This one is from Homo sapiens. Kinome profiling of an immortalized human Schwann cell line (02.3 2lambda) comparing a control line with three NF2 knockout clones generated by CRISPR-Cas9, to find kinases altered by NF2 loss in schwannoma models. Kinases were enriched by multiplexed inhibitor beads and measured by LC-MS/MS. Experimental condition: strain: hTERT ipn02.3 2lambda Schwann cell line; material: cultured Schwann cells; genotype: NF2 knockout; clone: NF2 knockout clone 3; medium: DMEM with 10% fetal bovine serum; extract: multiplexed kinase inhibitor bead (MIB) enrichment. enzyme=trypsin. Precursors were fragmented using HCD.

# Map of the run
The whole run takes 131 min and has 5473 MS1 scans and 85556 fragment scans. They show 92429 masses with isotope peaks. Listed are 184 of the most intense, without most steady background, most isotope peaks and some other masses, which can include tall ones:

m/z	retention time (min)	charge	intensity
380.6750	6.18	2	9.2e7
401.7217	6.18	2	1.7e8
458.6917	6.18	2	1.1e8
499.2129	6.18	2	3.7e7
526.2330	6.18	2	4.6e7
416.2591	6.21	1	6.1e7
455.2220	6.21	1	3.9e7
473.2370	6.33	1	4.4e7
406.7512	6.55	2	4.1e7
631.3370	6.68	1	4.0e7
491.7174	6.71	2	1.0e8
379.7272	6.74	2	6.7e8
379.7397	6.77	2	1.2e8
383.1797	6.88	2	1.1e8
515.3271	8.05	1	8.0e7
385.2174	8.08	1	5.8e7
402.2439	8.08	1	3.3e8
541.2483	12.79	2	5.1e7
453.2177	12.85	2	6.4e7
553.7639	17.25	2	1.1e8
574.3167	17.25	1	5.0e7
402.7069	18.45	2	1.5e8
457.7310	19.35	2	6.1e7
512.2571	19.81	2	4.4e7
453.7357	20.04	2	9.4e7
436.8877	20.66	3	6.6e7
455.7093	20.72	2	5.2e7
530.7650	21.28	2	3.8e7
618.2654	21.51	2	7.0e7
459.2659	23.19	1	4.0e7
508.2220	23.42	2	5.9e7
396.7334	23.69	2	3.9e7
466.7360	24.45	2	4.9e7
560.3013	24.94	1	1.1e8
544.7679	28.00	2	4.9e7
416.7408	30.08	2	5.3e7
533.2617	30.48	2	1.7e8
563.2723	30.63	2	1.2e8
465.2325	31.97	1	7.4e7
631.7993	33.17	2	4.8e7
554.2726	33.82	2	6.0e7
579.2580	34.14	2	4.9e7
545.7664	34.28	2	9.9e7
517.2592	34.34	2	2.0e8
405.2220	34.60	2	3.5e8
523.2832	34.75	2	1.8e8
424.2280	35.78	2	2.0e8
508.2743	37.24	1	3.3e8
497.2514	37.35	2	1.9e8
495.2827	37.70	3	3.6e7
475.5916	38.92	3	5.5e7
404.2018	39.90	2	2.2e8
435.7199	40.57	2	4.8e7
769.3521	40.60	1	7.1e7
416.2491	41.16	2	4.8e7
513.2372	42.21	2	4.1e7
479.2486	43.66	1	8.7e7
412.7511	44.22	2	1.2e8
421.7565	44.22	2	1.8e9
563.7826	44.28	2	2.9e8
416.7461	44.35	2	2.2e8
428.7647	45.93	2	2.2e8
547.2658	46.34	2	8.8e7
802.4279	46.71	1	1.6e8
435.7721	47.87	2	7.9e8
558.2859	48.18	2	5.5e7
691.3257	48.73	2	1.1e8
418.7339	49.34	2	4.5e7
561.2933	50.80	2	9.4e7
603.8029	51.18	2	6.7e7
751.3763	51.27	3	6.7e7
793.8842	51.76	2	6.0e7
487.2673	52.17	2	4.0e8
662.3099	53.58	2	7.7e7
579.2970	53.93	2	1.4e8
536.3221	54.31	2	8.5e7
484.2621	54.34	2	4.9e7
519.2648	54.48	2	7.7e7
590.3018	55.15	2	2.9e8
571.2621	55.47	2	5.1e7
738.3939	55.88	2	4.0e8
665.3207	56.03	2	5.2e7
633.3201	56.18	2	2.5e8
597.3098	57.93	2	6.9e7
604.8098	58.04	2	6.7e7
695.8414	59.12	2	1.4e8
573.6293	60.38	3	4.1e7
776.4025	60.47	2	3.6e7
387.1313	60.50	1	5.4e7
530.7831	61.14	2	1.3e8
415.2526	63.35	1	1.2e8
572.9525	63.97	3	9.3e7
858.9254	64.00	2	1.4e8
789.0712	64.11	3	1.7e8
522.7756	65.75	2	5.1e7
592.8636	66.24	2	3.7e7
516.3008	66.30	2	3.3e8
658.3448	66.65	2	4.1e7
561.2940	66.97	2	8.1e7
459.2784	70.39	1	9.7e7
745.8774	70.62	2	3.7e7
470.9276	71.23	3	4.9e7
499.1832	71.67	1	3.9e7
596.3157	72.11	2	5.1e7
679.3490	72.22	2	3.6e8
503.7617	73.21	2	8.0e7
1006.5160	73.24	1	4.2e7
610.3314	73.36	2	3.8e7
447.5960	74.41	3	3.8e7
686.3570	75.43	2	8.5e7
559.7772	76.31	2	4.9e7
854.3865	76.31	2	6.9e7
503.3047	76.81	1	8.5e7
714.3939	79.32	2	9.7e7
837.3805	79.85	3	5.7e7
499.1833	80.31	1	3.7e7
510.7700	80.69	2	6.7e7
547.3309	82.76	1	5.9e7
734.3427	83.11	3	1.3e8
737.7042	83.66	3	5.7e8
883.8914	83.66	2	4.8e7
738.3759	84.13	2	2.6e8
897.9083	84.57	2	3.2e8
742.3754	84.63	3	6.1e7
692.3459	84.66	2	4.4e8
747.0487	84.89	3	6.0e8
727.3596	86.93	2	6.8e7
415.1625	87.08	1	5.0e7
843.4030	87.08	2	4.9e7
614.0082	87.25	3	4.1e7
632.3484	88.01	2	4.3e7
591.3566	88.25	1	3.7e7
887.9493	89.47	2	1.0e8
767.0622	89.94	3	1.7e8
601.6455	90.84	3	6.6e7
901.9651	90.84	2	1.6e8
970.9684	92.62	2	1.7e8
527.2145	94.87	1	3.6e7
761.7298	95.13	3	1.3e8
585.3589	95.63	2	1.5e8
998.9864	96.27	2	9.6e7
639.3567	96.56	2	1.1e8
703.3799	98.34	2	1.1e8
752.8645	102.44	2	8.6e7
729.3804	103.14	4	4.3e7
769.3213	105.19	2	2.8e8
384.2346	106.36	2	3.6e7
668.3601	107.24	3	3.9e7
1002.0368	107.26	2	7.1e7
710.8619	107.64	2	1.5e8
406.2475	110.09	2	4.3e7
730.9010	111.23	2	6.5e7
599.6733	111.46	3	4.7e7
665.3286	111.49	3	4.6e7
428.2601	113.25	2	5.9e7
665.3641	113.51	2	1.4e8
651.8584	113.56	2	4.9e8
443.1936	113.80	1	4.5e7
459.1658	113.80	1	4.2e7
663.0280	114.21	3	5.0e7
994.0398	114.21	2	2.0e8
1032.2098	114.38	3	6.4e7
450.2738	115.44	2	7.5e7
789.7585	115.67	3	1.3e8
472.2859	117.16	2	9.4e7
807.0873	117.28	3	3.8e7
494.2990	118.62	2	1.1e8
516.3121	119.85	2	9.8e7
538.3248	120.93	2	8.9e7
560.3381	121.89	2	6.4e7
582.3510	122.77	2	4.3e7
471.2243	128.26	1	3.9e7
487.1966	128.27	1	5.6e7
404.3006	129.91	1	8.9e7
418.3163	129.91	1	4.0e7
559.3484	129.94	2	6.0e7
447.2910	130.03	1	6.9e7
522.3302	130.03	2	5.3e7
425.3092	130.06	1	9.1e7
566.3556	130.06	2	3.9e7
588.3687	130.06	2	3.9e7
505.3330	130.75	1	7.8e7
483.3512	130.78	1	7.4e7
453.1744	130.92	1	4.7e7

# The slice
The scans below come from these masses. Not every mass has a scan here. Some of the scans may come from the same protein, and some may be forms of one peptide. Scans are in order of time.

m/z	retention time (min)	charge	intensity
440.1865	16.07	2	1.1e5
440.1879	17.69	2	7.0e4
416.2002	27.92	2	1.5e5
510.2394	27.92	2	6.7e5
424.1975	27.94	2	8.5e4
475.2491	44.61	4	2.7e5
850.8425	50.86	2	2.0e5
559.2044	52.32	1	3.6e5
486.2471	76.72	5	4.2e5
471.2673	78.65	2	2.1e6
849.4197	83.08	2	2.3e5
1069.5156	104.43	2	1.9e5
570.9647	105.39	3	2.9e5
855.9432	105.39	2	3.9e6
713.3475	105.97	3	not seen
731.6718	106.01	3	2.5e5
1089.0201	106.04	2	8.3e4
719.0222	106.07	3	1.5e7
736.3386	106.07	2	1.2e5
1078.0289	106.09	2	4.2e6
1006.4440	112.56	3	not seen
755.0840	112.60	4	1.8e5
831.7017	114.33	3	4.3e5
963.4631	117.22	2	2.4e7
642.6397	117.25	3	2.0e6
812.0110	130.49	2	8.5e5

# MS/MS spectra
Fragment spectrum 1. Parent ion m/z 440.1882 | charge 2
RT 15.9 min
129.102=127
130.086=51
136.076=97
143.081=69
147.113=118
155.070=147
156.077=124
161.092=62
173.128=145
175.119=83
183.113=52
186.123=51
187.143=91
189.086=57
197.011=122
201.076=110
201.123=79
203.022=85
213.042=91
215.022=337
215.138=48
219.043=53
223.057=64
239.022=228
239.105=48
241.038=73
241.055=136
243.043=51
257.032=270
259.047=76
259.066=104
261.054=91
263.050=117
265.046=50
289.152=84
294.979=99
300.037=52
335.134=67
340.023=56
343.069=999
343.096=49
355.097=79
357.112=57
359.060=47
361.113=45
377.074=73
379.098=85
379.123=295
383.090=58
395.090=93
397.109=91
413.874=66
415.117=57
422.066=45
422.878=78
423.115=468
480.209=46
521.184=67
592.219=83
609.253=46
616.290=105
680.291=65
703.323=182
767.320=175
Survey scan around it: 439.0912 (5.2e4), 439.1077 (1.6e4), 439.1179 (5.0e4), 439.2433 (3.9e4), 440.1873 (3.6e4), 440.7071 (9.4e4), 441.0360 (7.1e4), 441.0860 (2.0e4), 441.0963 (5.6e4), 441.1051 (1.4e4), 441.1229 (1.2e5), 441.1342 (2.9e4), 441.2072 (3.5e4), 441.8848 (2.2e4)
Peak labels: y1 = 156.077; a2 = 161.092; b2 = 189.086; y4 = 521.184; y5 = 592.219
Top candidate: STVASMM[Oxidation]H [long shot]; STVASM[Oxidation]MH [long shot]
From: Calcium/calmodulin-dependent protein kinase type II subunit delta (CAMK2D, Q13557) (or a close relative), if the peptide is right

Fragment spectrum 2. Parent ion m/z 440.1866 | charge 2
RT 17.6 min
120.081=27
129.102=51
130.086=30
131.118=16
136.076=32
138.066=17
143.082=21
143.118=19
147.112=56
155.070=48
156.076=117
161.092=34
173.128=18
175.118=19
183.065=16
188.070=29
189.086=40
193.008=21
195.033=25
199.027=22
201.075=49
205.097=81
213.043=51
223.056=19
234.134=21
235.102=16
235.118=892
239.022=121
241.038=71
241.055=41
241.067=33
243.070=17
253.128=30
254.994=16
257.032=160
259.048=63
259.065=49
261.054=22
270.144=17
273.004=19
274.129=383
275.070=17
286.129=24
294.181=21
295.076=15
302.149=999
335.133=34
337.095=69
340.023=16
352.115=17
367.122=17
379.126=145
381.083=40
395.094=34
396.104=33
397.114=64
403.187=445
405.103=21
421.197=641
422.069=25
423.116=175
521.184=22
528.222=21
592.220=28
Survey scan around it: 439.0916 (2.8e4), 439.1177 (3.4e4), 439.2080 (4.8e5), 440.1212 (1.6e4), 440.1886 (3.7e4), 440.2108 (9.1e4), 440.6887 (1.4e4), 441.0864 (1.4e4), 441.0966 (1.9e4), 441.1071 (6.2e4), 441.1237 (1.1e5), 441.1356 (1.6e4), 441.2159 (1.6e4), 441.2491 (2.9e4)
Peak labels: y1-H2O = 138.066; y1 = 156.076; a2 = 161.092; b2 = 189.086; b3-H2O = 270.144; y4 = 521.184; y5-CH4SO = 528.222; y5 = 592.220
Top candidate: STVASM[Oxidation]MH [long shot]; STVASMM[Oxidation]H [long shot]
From: Calcium/calmodulin-dependent protein kinase type II subunit delta (CAMK2D, Q13557) (or a close relative), if the peptide is right

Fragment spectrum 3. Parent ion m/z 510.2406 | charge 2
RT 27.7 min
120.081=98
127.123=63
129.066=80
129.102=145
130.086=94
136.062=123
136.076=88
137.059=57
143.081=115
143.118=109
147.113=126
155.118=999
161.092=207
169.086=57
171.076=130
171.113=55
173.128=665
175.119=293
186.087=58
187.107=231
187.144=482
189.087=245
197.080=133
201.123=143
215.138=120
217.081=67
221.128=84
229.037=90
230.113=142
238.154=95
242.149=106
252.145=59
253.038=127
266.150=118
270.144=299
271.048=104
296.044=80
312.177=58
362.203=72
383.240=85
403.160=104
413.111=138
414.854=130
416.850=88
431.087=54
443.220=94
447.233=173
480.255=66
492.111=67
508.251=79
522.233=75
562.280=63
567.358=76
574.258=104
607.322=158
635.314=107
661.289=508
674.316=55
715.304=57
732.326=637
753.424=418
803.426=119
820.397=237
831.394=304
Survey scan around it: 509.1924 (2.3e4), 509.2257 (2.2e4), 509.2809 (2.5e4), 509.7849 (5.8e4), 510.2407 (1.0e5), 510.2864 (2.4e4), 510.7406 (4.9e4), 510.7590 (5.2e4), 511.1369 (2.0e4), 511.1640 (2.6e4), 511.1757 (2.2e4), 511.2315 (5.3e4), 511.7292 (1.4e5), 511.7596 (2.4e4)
Peak labels: a2 = 161.092; b2-H2O = 171.076; y1 = 175.119; b2 = 189.087; b3-H2O = 270.144; y2 = 312.177; y3 = 443.220; y4 = 574.258; y5 = 661.289; y6-NH3 = 715.304; y6 = 732.326; y7 = 831.394
Top candidate: STVASMMHR [near certain]
From: Calcium/calmodulin-dependent protein kinase type II subunit delta (CAMK2D, Q13557) (or a close relative)

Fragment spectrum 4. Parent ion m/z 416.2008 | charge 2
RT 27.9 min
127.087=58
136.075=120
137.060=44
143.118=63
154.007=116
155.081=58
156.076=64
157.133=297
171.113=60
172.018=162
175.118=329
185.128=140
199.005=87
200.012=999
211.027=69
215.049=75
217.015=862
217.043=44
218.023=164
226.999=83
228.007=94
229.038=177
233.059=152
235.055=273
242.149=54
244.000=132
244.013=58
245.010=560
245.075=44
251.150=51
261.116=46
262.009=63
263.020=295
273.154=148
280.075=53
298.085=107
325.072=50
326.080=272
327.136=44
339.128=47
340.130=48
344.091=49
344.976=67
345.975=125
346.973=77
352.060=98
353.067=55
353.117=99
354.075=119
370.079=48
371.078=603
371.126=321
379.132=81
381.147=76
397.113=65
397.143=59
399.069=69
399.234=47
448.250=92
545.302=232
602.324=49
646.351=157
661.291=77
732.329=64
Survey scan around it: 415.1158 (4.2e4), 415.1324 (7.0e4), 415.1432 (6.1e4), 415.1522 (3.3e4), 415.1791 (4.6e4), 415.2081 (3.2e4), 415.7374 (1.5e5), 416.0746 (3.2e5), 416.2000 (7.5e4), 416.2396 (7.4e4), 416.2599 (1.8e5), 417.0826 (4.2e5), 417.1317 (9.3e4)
Peak labels: none
Top candidate: unknown

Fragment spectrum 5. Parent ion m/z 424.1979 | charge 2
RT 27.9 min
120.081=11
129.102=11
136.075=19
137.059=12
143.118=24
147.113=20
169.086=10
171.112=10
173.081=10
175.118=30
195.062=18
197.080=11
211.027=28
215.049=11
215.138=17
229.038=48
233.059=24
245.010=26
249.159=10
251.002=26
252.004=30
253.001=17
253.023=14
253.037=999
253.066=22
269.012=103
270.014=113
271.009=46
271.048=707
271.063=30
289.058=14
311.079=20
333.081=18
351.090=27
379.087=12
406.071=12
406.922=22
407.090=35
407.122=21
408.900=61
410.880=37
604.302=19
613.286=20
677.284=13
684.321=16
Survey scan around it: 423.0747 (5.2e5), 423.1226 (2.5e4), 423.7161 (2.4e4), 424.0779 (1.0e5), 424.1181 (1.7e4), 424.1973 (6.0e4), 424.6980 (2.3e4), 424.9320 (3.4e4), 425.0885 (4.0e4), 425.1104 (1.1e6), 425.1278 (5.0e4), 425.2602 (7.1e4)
Peak labels: none
Top candidate: no peptide assigned

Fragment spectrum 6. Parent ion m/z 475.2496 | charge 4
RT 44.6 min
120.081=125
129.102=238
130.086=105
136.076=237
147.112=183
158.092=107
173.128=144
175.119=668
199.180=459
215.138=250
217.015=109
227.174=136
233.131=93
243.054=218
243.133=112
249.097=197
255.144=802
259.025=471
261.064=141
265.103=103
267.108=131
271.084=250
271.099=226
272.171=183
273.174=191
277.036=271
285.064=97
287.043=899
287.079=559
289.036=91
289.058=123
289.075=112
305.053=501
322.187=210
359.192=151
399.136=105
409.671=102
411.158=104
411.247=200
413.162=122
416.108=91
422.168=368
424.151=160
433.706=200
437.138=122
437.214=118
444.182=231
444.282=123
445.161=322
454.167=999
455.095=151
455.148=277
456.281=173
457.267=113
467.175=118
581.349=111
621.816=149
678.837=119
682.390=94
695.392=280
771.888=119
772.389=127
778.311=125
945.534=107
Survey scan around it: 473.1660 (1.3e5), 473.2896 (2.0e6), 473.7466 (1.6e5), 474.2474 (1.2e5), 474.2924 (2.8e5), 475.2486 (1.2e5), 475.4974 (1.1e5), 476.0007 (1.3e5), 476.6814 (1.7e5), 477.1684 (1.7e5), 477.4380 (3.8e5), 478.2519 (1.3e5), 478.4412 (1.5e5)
Peak labels: y1-NH3 = 158.092; y1 = 175.119; a2 = 199.180; b2 = 227.174; y3 = 411.247; y5 = 581.349; y10^2 = 621.816; y11^2 = 678.837; y6 = 695.392; y13^2 = 771.888; y13^2 M+1 = 772.389; y8 = 945.534
Top candidate: ILESVNHC[Carbamidomethyl]HLNGIVHR [near certain]
From: Calcium/calmodulin-dependent protein kinase type II subunit delta (CAMK2D, Q13557)

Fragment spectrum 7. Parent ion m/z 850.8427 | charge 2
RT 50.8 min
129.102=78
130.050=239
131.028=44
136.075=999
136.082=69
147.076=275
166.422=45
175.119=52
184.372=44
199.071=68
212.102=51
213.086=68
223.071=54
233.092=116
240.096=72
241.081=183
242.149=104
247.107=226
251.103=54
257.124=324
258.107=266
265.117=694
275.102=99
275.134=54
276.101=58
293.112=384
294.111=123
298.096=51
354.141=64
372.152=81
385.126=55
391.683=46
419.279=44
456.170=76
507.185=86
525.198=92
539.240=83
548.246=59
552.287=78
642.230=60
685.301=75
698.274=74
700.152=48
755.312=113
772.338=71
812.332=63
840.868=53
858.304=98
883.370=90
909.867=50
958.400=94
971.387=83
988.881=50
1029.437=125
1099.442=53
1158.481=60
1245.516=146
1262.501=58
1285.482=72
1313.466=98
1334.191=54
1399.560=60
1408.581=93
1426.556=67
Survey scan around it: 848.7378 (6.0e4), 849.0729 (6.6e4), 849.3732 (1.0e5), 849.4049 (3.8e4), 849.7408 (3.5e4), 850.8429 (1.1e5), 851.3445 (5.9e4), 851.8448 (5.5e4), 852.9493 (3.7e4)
Peak labels: y1-NH3 = 130.050; immonium Y = 136.075; y1 = 147.076; int(YS-H2O) = 233.092; int(IQ) = 242.149; int(YS) = 251.103; y2-H2O = 257.124; y2-NH3 = 258.107; a2 = 265.117; b2-H2O = 275.102; y2 = 275.134; b2 = 293.112; int(HC[Carbamidomethyl]) = 298.096; int(SHC[Carbamidomethyl]) = 385.126; b3 = 456.170; b4-H2O = 525.198; int(HC[Carbamidomethyl]IQ) = 539.240; y4 = 548.246; y5 = 685.301; y6-NH3 = 755.312; y6 = 772.338; b7 = 858.304; y8 = 958.400; y9 = 1029.437; y10 = 1158.481; y11 = 1245.516; b11 = 1313.466; y12 = 1408.581; b12 = 1426.556
Top candidate: EYYSEADASHC[Carbamidomethyl]IQQ [near certain]
From: Calcium/calmodulin-dependent protein kinase type II subunit delta (CAMK2D, Q13557) (or a close relative)

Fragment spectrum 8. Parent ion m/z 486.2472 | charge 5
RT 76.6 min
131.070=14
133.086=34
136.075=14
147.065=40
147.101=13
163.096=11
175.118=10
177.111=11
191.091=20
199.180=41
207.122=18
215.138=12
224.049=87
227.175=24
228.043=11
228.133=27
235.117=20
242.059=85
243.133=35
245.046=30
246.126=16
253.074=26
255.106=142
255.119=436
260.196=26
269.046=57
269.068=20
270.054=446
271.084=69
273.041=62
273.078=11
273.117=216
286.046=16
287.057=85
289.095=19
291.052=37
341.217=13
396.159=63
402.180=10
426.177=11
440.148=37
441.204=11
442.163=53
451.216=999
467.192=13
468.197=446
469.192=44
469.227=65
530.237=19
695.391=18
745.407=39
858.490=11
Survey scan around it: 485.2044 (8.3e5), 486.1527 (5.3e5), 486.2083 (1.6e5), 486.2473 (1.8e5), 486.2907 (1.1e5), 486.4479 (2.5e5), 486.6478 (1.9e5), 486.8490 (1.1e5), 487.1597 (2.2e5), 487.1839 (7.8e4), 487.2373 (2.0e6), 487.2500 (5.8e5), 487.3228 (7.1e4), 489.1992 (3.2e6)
Peak labels: y1 = 175.118; a2 = 246.126; b3 = 402.180; b4 = 530.237; y6 = 695.391
Top candidate: C[Carbamidomethyl]IQQILESVNHC[Carbamidomethyl]HLNGIVHR [toss-up]
From: Calcium/calmodulin-dependent protein kinase type II subunit delta (CAMK2D, Q13557), if the peptide is right

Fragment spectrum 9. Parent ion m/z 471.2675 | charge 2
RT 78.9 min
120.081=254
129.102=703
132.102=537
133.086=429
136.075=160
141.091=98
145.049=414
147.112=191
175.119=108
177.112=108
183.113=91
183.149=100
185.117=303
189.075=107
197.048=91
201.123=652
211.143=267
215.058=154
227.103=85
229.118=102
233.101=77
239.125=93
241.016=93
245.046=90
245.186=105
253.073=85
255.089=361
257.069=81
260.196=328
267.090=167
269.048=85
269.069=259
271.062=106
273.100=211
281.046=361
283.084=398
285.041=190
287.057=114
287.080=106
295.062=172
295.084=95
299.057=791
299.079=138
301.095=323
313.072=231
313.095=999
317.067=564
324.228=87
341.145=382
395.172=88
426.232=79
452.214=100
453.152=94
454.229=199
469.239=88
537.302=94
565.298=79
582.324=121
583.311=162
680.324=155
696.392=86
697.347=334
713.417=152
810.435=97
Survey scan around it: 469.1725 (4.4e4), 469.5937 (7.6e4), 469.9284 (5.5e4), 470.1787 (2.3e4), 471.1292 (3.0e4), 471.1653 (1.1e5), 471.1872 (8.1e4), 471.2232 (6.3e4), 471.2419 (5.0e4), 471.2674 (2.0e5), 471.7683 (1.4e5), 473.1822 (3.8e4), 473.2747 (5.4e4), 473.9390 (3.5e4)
Peak labels: y1 = 132.102; a2 = 201.123; b2 = 229.118; y2 = 245.186; b5-H2O = 565.298; b5 = 583.311; b6-NH3 = 680.324; y6-NH3 = 696.392; b6 = 697.347; y6 = 713.417; b7 = 810.435
Top candidate: DLKPENIL [long shot]; DLKPENLL [long shot]; DLKPENLI [long shot]; DIKPENIL [long shot]
From: Calcium/calmodulin-dependent protein kinase type II subunit delta (CAMK2D, Q13557) (or a close relative)

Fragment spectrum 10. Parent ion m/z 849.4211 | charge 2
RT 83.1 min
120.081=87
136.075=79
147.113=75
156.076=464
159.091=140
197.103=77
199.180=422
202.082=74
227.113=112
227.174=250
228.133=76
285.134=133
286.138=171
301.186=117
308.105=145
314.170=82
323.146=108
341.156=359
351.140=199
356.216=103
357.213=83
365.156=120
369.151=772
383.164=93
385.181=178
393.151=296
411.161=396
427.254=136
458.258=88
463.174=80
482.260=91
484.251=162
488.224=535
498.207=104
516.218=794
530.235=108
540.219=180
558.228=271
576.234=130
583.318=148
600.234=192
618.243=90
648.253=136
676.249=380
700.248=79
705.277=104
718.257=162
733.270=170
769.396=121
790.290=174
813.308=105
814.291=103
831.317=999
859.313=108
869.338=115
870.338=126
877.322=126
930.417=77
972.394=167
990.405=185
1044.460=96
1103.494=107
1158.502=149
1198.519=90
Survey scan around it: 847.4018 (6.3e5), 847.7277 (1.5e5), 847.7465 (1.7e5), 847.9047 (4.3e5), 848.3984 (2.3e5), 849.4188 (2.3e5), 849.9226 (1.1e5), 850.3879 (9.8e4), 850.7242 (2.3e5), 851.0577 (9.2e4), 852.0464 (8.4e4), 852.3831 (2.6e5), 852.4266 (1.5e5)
Peak labels: immonium F = 120.081; immonium Y = 136.075; y1 = 147.113; a2 = 199.180; b2 = 227.174; b3 = 356.216; b4 = 427.254; y4 = 482.260; y8 = 930.417; y9 = 1044.460; y10 = 1158.502
Top candidate: LIEAINNGDFEAYTK [very likely]
From: Calcium/calmodulin-dependent protein kinase type II subunit delta (CAMK2D, Q13557) (or a close relative)

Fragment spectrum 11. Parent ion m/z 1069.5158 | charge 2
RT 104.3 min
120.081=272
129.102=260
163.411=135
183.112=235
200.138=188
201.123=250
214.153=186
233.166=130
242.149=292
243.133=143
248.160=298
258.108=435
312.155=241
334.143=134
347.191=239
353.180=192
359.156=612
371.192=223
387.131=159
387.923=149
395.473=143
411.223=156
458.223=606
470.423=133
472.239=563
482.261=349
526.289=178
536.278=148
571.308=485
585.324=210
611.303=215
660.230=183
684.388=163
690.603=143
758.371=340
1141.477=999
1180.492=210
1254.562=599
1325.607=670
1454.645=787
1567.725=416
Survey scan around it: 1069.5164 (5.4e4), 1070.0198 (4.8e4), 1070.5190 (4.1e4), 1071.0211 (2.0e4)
Peak labels: immonium F = 120.081; y1-H2O = 129.102; b2-H2O = 183.112; b2 = 201.123; int(QL-CO) = 214.153; int(QL) = 242.149; int(IE) = 243.133; y2 = 248.160; int(EQ) = 258.108; b3-H2O = 312.155; int(EQL-H2O) = 353.180; int(TEQ) = 359.156; int(EQL) = 371.192; y3 = 411.223; b4 = 458.223; int(TEQL) = 472.239; y4 = 482.261; b5 = 571.308; y5 = 611.303; b6 = 684.388; y6 = 758.371; y10 = 1141.477; y11 = 1254.562; y12 = 1325.607; y13 = 1454.645; y14 = 1567.725
Top candidate: VTEQLIEAIN[Ammonia-loss]NGDFEAYTK [long shot]; VTEQLIEAINN[Ammonia-loss]GDFEAYTK [long shot]
From: Calcium/calmodulin-dependent protein kinase type II subunit delta (CAMK2D, Q13557), if the peptide is right

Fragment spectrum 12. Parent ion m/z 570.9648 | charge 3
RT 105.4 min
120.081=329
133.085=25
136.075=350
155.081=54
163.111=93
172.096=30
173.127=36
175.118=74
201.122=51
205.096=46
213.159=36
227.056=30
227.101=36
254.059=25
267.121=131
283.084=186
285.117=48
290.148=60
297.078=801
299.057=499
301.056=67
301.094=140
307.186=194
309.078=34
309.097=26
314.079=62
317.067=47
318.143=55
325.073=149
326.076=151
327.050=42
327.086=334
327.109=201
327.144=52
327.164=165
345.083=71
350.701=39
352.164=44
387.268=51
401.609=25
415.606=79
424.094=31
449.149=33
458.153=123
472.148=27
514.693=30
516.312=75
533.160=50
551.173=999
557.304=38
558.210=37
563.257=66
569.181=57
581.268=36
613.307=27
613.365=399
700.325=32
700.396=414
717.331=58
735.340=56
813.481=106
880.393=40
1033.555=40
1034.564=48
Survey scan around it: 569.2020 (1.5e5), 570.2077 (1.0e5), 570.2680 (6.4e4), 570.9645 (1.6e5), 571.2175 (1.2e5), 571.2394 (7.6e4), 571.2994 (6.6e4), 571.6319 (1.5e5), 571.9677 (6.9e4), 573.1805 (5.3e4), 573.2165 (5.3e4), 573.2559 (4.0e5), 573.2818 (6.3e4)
Peak labels: immonium F = 120.081; immonium Y = 136.075; y1 = 175.118; b2 = 205.096; y5^2 = 307.186; int(PGY) = 318.143; int(AGTP) = 327.164; y6^2 = 350.701; b3 = 352.164; y3 = 387.268; y4 = 516.312; y10-NH3^2 = 557.304; b6-H2O = 563.257; b6 = 581.268; y5 = 613.365; y6 = 700.396; b8-H2O = 717.331; b8 = 735.340; y7 = 813.481; b9-H2O = 880.393; y9 = 1033.555; y9 M+1 = 1034.564
Top candidate: FGFAGTPGYLSPEVLR [near certain]
From: Calcium/calmodulin-dependent protein kinase type II subunit delta (CAMK2D, Q13557) (or a close relative)

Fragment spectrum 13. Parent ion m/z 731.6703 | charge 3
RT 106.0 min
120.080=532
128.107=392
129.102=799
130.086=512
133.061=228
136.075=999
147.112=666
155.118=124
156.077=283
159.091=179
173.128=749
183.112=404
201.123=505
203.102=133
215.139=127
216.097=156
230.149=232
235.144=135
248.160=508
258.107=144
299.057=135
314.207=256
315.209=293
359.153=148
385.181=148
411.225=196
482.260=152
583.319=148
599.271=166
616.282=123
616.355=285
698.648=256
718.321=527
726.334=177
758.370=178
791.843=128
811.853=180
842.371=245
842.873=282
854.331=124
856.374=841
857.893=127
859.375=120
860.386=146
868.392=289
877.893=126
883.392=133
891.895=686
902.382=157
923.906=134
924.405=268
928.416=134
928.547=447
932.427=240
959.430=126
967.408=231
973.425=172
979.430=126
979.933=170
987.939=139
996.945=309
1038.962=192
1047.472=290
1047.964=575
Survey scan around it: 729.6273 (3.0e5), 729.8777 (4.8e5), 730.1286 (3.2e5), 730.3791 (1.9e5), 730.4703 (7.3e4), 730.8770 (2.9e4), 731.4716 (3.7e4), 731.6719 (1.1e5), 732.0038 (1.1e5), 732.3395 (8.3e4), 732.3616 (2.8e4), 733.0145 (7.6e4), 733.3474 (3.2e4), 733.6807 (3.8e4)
Peak labels: immonium F = 120.080; y1-H2O = 129.102; y1-NH3 = 130.086; immonium Y = 136.075; y1 = 147.112; a2 = 173.128; b2-H2O = 183.112; b2 = 201.123; y2-H2O = 230.149; y2 = 248.160; int(EQ) = 258.107; int(TEQ) = 359.153; y3 = 411.225; y4 = 482.260; y18^3 = 698.648; y6 = 758.370; y14^2 = 811.853; y7-NH3 = 856.374; y15^2 = 868.392; y16-NH3^2 = 923.906; y16-NH3^2 M+1 = 924.405; y16^2 = 932.427; y17-H2O^2 = 987.939; y17^2 = 996.945; y18-NH3^2 = 1038.962; y18^2 = 1047.472; y18^2 M+1 = 1047.964
Top candidate: VTEQLIEAINNGDFEAYTK plus a calcium ion in place of two protons (+37.947 Da), site not determined [very likely]
From: Calcium/calmodulin-dependent protein kinase type II subunit delta (CAMK2D, Q13557)

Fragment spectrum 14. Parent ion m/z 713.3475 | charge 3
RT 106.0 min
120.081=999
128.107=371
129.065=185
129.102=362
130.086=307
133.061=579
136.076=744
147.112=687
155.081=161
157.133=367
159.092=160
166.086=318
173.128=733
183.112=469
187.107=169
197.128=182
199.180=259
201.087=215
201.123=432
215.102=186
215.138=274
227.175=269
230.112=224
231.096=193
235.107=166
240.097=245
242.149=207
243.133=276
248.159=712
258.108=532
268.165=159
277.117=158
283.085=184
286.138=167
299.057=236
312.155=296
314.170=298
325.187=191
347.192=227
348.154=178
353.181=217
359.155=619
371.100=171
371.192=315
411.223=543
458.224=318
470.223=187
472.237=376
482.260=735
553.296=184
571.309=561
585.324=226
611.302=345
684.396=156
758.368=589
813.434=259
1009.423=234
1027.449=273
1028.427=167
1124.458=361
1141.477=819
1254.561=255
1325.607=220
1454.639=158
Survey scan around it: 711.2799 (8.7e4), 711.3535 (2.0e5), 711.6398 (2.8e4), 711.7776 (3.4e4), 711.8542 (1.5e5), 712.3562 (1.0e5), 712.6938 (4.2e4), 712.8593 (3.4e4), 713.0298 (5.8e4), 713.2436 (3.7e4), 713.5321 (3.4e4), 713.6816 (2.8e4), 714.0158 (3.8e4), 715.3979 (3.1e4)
Relative to scan 13, the neutral mass is about 54.97 Da lighter. The peaks in common include scan 13's b2, y1, y2, y3, y4 and y6.
Peak labels: immonium F = 120.081; y1-H2O = 129.102; y1-NH3 = 130.086; immonium Y = 136.076; y1 = 147.112; a2 = 173.128; b2-H2O = 183.112; int(LI-CO) = 199.180; int(EA) = 201.087; b2 = 201.123; int(IE-CO) = 215.138; int(LI) = 227.175; int(EQ-CO) = 230.112; int(TE) = 231.096; int(AY) = 235.107; int(EQ-H2O) = 240.097; int(QL) = 242.149; int(IE) = 243.133; y2 = 248.159; int(EQ) = 258.108; int(FE) = 277.117; b3-H2O = 312.155; int(IEA) = 314.170; int(FEA) = 348.154; int(EQL-H2O) = 353.181; int(TEQ) = 359.155; int(EQL) = 371.192; y3 = 411.223; b4 = 458.224; int(TEQL) = 472.237; y4 = 482.260; b5-H2O = 553.296; b5 = 571.309; y5 = 611.302; b6 = 684.396; y6 = 758.368; b7 = 813.434; y9-H2O = 1009.423; y10-NH3 = 1124.458; y10 = 1141.477; y11 = 1254.561; y12 = 1325.607; y13 = 1454.639
Top candidate: VTEQLIEAINN[Ammonia-loss]GDFEAYTK [toss-up]; VTEQLIEAIN[Ammonia-loss]NGDFEAYTK [long shot]
From: Calcium/calmodulin-dependent protein kinase type II subunit delta (CAMK2D, Q13557), if the peptide is right

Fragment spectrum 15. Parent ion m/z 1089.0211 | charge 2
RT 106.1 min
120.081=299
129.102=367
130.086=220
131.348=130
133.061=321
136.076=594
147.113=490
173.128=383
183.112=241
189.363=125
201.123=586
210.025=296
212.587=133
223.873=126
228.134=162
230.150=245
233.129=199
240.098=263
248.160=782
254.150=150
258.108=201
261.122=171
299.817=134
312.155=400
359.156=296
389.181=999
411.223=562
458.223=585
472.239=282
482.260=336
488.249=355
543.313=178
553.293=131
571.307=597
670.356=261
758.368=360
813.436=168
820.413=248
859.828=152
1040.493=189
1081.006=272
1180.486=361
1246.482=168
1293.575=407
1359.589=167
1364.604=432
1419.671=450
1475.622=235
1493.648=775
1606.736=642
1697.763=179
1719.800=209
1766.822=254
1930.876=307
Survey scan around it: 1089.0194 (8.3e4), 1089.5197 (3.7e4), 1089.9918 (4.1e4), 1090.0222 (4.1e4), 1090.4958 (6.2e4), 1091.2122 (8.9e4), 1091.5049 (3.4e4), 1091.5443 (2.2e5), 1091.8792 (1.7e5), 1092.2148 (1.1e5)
Relative to scan 13, this peptide measures about 15.96 Da lighter. Shared peaks include scan 13's b2, y1, y2, y3, y4 and y6.
Peak labels: immonium F = 120.081; y1-H2O = 129.102; y1-NH3 = 130.086; immonium Y = 136.076; y1 = 147.113; a2 = 173.128; b2-H2O = 183.112; b2 = 201.123; int(IN) = 228.134; y2-H2O = 230.150; int(EQ-H2O) = 240.098; y2 = 248.160; int(EQ) = 258.108; b3-H2O = 312.155; int(TEQ) = 359.156; y3 = 411.223; b4 = 458.223; int(TEQL) = 472.239; y4 = 482.260; a5 = 543.313; b5-H2O = 553.293; b5 = 571.307; y6 = 758.368; b7 = 813.436; y10 = 1180.486; y11 = 1293.575; y12 = 1364.604; b13 = 1419.671; y13 = 1493.648; y14 = 1606.736; y15 = 1719.800; b16 = 1766.822
Top candidate: VTEQLIEAINNGDFEAYTK plus a sodium ion in place of a proton (+21.982 Da), site not determined [very likely]
From: Calcium/calmodulin-dependent protein kinase type II subunit delta (CAMK2D, Q13557)

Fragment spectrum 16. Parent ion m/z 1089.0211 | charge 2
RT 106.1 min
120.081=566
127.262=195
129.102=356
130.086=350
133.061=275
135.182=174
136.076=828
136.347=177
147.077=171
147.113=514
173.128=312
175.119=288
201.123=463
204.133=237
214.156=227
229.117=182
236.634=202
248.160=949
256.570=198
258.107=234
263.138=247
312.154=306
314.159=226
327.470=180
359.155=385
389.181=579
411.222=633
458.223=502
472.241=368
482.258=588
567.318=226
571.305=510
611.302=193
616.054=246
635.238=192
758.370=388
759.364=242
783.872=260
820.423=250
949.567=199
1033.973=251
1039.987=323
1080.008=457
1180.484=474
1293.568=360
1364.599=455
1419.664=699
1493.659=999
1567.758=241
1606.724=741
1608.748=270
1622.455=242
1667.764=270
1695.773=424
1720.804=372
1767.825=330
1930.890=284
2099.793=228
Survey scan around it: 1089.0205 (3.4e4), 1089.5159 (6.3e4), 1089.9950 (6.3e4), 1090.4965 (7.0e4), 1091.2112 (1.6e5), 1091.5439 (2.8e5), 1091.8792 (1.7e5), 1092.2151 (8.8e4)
The same precursor as scan 15 and at about the same time. Recurring here: that scan's y3, y4, y6, y10, y11, y12, y13 and y14.
Peak labels: immonium F = 120.081; y1-H2O = 129.102; y1-NH3 = 130.086; immonium Y = 136.076; y1 = 147.113; a2 = 173.128; b2 = 201.123; y2 = 248.160; int(EQ) = 258.107; b3-H2O = 312.154; int(TEQ) = 359.155; y3 = 411.222; b4 = 458.223; int(TEQL) = 472.241; y4 = 482.258; b5 = 571.305; y5 = 611.302; y6 = 758.370; p-H2O^2 = 1080.008; y10 = 1180.484; y11 = 1293.568; y12 = 1364.599; b13 = 1419.664; y13 = 1493.659; y14 = 1606.724; b15 = 1695.773
Top candidate: VTEQLIEAINNGDFEAYTK with a sodium ion in place of a proton (+21.982 Da); the site is not settled [very likely]
From: Calcium/calmodulin-dependent protein kinase type II subunit delta (CAMK2D, Q13557)

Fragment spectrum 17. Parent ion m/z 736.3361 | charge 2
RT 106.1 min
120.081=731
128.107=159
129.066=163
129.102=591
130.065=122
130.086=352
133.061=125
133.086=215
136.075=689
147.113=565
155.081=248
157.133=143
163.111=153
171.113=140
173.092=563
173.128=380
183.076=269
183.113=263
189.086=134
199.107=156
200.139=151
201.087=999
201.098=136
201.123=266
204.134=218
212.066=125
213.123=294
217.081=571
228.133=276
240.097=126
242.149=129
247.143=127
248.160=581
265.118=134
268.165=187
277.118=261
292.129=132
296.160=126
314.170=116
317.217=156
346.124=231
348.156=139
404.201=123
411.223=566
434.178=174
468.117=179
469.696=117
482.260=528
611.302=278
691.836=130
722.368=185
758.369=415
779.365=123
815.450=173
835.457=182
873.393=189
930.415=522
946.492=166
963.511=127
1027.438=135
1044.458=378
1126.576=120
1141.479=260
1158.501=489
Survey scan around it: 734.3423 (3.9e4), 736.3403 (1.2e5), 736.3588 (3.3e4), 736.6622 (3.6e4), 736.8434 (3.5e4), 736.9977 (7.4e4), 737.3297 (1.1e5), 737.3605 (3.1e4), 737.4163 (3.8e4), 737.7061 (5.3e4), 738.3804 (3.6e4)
Compared with scan 10, this peptide measures about 226.17 Da lighter. Recurring here: scan 10's y1, y4, y8, y9 and y10. Shifted by that mass: that scan's b4 to 201.087 (b2 here).
Peak labels: immonium F = 120.081; y1-H2O = 129.102; y1-NH3 = 130.086; immonium Y = 136.075; y1 = 147.113; a2 = 173.092; b2-H2O = 183.076; int(IN-CO) = 200.139; b2 = 201.087; int(IN) = 228.133; y2 = 248.160; int(YT) = 265.118; int(FE) = 277.118; b3-H2O = 296.160; b3 = 314.170; int(FEA) = 348.156; y3 = 411.223; y4 = 482.260; y5 = 611.302; y6 = 758.369; y7 = 873.393; y8 = 930.415; y9-NH3 = 1027.438; y9 = 1044.458; y10-NH3 = 1141.479; y10 = 1158.501
Top candidate: EAINNGDFEAYTK [near certain]
From: Calcium/calmodulin-dependent protein kinase type II subunit delta (CAMK2D, Q13557) (or a close relative)

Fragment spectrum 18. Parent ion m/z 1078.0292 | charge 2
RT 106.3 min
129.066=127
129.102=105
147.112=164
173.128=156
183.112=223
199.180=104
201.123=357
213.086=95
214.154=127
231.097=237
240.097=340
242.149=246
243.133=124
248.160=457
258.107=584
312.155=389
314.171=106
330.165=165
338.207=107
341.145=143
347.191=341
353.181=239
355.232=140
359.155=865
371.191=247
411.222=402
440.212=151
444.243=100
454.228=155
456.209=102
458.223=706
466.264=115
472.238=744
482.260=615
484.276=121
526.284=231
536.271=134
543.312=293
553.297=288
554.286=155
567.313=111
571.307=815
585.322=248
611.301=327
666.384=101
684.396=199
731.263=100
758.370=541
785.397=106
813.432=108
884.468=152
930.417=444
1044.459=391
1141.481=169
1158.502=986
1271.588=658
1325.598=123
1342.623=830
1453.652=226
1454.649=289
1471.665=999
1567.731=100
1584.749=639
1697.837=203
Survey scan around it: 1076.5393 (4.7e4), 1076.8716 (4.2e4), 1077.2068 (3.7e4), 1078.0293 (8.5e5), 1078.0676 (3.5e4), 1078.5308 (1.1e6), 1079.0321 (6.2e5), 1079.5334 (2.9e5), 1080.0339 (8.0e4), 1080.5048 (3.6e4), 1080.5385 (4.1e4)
Relative to scan 15, this peptide measures about 21.98 Da lighter. The peaks in common include that scan's b4, b5, b7, y1, y2, y3, y4 and y6. Shifted by that mass: scan 15's y10 to 1158.502, y11 to 1271.588, y12 to 1342.623, y13 to 1471.665, y14 to 1584.749.
Peak labels: y1-H2O = 129.102; y1 = 147.112; a2 = 173.128; b2-H2O = 183.112; b2 = 201.123; int(TE-H2O) = 213.086; int(QL-CO) = 214.154; int(TE) = 231.097; int(EQ-H2O) = 240.097; int(QL) = 242.149; int(IE) = 243.133; y2 = 248.160; int(EQ) = 258.107; b3-H2O = 312.155; int(IEA) = 314.171; b3 = 330.165; int(TEQ-H2O) = 341.145; int(EQL-H2O) = 353.181; int(QLI) = 355.232; int(TEQ) = 359.155; int(EQL) = 371.191; y3 = 411.222; b4-H2O = 440.212; b4 = 458.223; int(TEQL) = 472.238; y4 = 482.260; int(EQLI) = 484.276; a5 = 543.312; b5-H2O = 553.297; b5-NH3 = 554.286; b5 = 571.307; y5 = 611.301; b6-H2O = 666.384; b6 = 684.396; y6 = 758.370; b7 = 813.432; b8 = 884.468; y8 = 930.417; y9 = 1044.459; y10-NH3 = 1141.481; y10 = 1158.502; y11 = 1271.588; y12-NH3 = 1325.598; y12 = 1342.623; y13-H2O = 1453.652; y13-NH3 = 1454.649; y13 = 1471.665; y14-NH3 = 1567.731; y14 = 1584.749; y15 = 1697.837
Top candidate: VTEQLIEAINNGDFEAYTK [near certain]
From: Calcium/calmodulin-dependent protein kinase type II subunit delta (CAMK2D, Q13557)

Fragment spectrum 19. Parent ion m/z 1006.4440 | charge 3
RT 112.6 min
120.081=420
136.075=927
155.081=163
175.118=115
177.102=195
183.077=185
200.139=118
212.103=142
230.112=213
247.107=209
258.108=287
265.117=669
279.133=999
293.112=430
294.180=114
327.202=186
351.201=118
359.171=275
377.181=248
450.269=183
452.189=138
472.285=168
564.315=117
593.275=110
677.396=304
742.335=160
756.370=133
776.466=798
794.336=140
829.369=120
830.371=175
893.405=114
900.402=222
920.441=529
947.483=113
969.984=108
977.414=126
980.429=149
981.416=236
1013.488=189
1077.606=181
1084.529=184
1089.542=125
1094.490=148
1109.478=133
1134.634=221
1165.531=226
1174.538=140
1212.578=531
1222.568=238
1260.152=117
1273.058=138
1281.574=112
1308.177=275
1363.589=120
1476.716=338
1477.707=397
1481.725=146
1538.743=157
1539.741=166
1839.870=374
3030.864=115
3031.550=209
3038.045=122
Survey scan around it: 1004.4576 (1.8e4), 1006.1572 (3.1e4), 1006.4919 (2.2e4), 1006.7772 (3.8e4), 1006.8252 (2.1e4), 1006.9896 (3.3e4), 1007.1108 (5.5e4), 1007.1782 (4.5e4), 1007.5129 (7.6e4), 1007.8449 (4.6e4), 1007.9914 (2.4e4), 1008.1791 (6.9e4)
Peak labels: immonium Y = 136.075; a2 = 265.117; b2 = 293.112; y6 = 794.336; y7 = 893.405; y8 = 980.429; y9 = 1109.478; y10 = 1222.568; y22-NH3^2 = 1273.058; y22^2 = 1281.574
Top candidate: EYYSEADASHC[Carbamidomethyl]IQQILESVNHC[Carbamidomethyl]HLN [very likely]
From: Calcium/calmodulin-dependent protein kinase type II subunit delta (CAMK2D, Q13557)

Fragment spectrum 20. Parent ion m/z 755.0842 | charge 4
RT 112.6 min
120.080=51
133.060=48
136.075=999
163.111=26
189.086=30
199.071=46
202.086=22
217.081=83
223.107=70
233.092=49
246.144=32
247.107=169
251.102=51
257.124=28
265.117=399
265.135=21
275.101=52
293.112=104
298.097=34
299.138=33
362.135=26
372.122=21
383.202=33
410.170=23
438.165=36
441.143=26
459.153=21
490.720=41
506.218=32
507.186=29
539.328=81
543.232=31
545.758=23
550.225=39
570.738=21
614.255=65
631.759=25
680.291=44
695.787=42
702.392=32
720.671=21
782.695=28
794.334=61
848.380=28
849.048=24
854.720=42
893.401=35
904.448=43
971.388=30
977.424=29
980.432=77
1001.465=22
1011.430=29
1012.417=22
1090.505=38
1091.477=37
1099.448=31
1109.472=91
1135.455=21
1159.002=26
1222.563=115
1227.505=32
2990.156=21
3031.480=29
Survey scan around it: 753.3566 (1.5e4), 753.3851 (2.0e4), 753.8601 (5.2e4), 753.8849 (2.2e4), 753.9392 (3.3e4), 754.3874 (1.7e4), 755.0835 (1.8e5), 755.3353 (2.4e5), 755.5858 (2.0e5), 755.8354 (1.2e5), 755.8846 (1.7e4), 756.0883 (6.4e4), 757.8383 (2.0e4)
The same neutral mass as scan 19, at another charge and at about the same time. The peaks in common include that scan's b2, y6, y7, y8, y9 and y10.
Peak labels: y1 = 133.060; immonium Y = 136.075; int(SE-CO) = 189.086; int(SE-H2O) = 199.071; int(SE) = 217.081; int(YS-CO) = 223.107; int(YS-H2O) = 233.092; y2 = 246.144; int(YS) = 251.102; int(QQ) = 257.124; a2 = 265.117; b2-H2O = 275.101; b2 = 293.112; int(HC[Carbamidomethyl]) = 298.097; y3 = 383.202; b3-H2O = 438.165; y8^2 = 490.720; y4 = 543.232; y5 = 680.291; y18^3 = 720.671; y20^3 = 782.695; y6 = 794.334; y22^3 = 854.720; y7 = 893.401; y8 = 980.432; y16^2 = 1001.465; y9 = 1109.472; y10 = 1222.563
Top candidate: EYYSEADASHC[Carbamidomethyl]IQQILESVNHC[Carbamidomethyl]HLN [near certain]
From: Calcium/calmodulin-dependent protein kinase type II subunit delta (CAMK2D, Q13557)

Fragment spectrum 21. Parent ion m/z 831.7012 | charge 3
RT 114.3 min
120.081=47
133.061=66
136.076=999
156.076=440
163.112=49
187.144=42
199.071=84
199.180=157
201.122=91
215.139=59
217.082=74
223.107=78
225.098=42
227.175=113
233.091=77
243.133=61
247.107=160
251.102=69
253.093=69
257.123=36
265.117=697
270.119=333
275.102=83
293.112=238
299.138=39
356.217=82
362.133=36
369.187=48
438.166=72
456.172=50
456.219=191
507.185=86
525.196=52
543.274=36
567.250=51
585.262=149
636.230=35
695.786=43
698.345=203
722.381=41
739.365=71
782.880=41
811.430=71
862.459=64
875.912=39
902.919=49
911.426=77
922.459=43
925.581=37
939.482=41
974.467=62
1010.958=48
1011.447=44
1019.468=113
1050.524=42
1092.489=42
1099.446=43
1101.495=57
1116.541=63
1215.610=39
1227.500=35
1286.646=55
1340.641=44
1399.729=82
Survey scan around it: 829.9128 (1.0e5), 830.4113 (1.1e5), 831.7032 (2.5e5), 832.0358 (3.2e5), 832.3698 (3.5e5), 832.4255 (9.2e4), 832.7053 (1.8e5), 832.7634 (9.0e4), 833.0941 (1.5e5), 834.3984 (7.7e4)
Against scan 20, this peptide measures about 524.23 Da lighter. Recurring here: that scan's b2. Moved by the same mass, divided by the ion's charge: that scan's y10 to 698.345 (y6 here), y16^2 to 739.365 (y12^2 here).
Peak labels: immonium Y = 136.076; y1 = 156.076; int(SE-H2O) = 199.071; int(IL-CO) = 199.180; int(LE-CO) = 215.139; int(SE) = 217.082; int(YS-CO) = 223.107; int(SH) = 225.098; int(IL) = 227.175; int(YS-H2O) = 233.091; int(LE) = 243.133; int(YS) = 251.102; y2-NH3 = 253.093; int(QQ) = 257.123; a2 = 265.117; y2 = 270.119; b2-H2O = 275.102; b2 = 293.112; int(ILE) = 356.217; y3 = 369.187; b3-H2O = 438.166; b3 = 456.172; y4 = 456.219; b4-H2O = 525.196; y5-H2O = 567.250; y5 = 585.262; y6 = 698.345; y12^2 = 739.365; y13^2 = 782.880; y7 = 811.430; y15^2 = 875.912; y16-NH3^2 = 902.919; y16^2 = 911.426; y8-NH3 = 922.459; y8 = 939.482; y18-NH3^2 = 1010.958; y18^2 = 1019.468; y9-NH3 = 1050.524; y19-NH3^2 = 1092.489
Top candidate: EYYSEADASHC[Carbamidomethyl]IQQILESVNH [near certain]
From: Calcium/calmodulin-dependent protein kinase type II subunit delta (CAMK2D, Q13557)

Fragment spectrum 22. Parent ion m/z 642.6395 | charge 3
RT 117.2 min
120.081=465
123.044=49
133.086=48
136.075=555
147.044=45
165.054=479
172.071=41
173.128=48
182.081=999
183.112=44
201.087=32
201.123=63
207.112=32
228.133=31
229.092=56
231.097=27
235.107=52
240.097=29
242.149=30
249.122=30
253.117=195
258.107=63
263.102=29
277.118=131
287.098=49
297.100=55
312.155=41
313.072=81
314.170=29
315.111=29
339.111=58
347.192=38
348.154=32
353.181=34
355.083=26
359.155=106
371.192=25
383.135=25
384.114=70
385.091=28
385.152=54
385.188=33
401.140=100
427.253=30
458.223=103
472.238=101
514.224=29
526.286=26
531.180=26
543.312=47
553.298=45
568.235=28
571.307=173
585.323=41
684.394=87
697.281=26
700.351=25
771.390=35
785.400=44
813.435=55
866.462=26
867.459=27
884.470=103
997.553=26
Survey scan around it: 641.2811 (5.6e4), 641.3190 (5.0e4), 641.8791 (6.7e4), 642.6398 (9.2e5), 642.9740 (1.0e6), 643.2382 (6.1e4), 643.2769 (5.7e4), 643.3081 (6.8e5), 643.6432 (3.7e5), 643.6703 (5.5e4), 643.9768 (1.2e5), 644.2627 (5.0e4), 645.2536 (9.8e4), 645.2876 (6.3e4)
Against scan 18, this peptide measures about 229.15 Da lighter. The peaks in common include scan 18's b2, b4, b5, b6, b7 and b8. Moved by the same mass: scan 18's y3 to 182.081 (y1 here), y4 to 253.117 (y2 here).
Peak labels: immonium F = 120.081; immonium Y = 136.075; int(NG) = 172.071; a2 = 173.128; y1 = 182.081; b2-H2O = 183.112; int(EA) = 201.087; b2 = 201.123; int(IN) = 228.133; int(NN) = 229.092; int(TE) = 231.097; y2-H2O = 235.107; int(EQ-H2O) = 240.097; int(QL) = 242.149; int(FE-CO) = 249.122; y2 = 253.117; int(EQ) = 258.107; int(DF) = 263.102; int(FE) = 277.118; int(NGD) = 287.098; b3-H2O = 312.155; int(IEA) = 314.170; int(FEA) = 348.154; int(EQL-H2O) = 353.181; int(TEQ) = 359.155; int(EQL) = 371.192; int(NNGD) = 401.140; int(LIEA) = 427.253; b4 = 458.223; int(TEQL) = 472.238; a5 = 543.312; b5-H2O = 553.298; b5 = 571.307; b6 = 684.394; b7 = 813.435; b8-H2O = 866.462; b8-H2O M+1 = 867.459; b8 = 884.470; b9 = 997.553
Top candidate: VTEQLIEAINNGDFEAY [near certain]
From: Calcium/calmodulin-dependent protein kinase type II subunit delta (CAMK2D, Q13557)

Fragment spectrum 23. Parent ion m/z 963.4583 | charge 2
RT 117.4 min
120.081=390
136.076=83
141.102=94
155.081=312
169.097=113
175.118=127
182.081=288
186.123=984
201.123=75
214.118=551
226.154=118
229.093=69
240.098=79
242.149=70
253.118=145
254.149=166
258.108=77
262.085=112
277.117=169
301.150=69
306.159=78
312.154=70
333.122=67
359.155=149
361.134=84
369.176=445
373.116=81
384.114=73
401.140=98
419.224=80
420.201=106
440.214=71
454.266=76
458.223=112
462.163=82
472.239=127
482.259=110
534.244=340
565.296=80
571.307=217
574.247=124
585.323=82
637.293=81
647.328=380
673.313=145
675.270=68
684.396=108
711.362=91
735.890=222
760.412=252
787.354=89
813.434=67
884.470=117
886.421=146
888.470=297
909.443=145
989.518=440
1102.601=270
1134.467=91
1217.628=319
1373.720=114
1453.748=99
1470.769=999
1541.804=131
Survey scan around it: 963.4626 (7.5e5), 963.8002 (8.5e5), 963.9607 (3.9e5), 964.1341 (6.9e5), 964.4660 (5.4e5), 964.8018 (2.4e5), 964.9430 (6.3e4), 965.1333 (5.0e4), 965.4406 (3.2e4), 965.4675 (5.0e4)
Same neutral mass as scan 22, in a different charge state and at about the same time. Shared peaks include scan 22's b2, b4, b5, b6, b7, b8, y1 and y2.
Peak labels: immonium F = 120.081; immonium Y = 136.076; y1 = 182.081; b2 = 201.123; y2 = 253.118; b3-H2O = 312.154; b4-H2O = 440.214; b4 = 458.223; b5 = 571.307; b6 = 684.396; b7 = 813.434; b8 = 884.470
Top candidate: VTEQLIEAINNGDFEAY [near certain]
From: Calcium/calmodulin-dependent protein kinase type II subunit delta (CAMK2D, Q13557)

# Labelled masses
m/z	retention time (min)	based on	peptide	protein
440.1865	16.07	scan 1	STVASMM[Oxidation]H (only a guess)	CAMK2D (or a close relative), if the peptide is right
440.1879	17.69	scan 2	STVASM[Oxidation]MH (only a guess)	CAMK2D (or a close relative), if the peptide is right
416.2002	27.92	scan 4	unknown	-
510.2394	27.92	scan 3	STVASMMHR	CAMK2D (or a close relative)
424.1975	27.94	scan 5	unknown	-
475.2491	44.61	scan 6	ILESVNHC[Carbamidomethyl]HLNGIVHR	CAMK2D
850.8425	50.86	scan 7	EYYSEADASHC[Carbamidomethyl]IQQ	CAMK2D (or a close relative)
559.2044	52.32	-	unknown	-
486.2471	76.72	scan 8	C[Carbamidomethyl]IQQILESVNHC[Carbamidomethyl]HLNGIVHR (uncertain)	CAMK2D, if the peptide is right
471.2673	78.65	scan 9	DLKPENIL (I or L uncertain)	CAMK2D (or a close relative)
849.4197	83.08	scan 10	LIEAINNGDFEAYTK	CAMK2D (or a close relative)
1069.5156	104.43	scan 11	VTEQLIEAIN[Ammonia-loss]NGDFEAYTK (only a guess)	CAMK2D, if the peptide is right
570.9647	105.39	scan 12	FGFAGTPGYLSPEVLR	CAMK2D (or a close relative)
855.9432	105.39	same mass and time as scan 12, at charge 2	FGFAGTPGYLSPEVLR	CAMK2D (or a close relative)
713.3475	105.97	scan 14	VTEQLIEAINN[Ammonia-loss]GDFEAYTK (uncertain)	CAMK2D, if the peptide is right
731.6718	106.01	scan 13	VTEQLIEAINNGDFEAYTK + a calcium ion in place of two protons (+37.947 Da) (site open)	CAMK2D
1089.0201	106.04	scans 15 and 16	VTEQLIEAINNGDFEAYTK + a sodium ion in place of a proton (+21.982 Da) (site open)	CAMK2D
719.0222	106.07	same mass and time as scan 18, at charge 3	VTEQLIEAINNGDFEAYTK	CAMK2D
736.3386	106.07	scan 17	EAINNGDFEAYTK	CAMK2D (or a close relative)
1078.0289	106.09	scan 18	VTEQLIEAINNGDFEAYTK	CAMK2D
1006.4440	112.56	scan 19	EYYSEADASHC[Carbamidomethyl]IQQILESVNHC[Carbamidomethyl]HLN	CAMK2D
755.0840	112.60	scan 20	EYYSEADASHC[Carbamidomethyl]IQQILESVNHC[Carbamidomethyl]HLN	CAMK2D
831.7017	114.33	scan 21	EYYSEADASHC[Carbamidomethyl]IQQILESVNH	CAMK2D
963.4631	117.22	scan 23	VTEQLIEAINNGDFEAY	CAMK2D
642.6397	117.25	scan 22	VTEQLIEAINNGDFEAY	CAMK2D
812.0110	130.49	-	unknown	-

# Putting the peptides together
- Scans 3, 6, 7, 9, 10, 12, 13, 15, 16, 17, 18, 19, 20, 21, 22 and 23: 11 peptides of Calcium/calmodulin-dependent protein kinase type II subunit delta (CAMK2D, Q13557). These scans cover residues 106-143, 172-187, 276-284 and 353-371 of its 499 residues. 6 of the peptides could also come from a close relative. Scans 1, 2, 8, 11 and 14 may belong here too.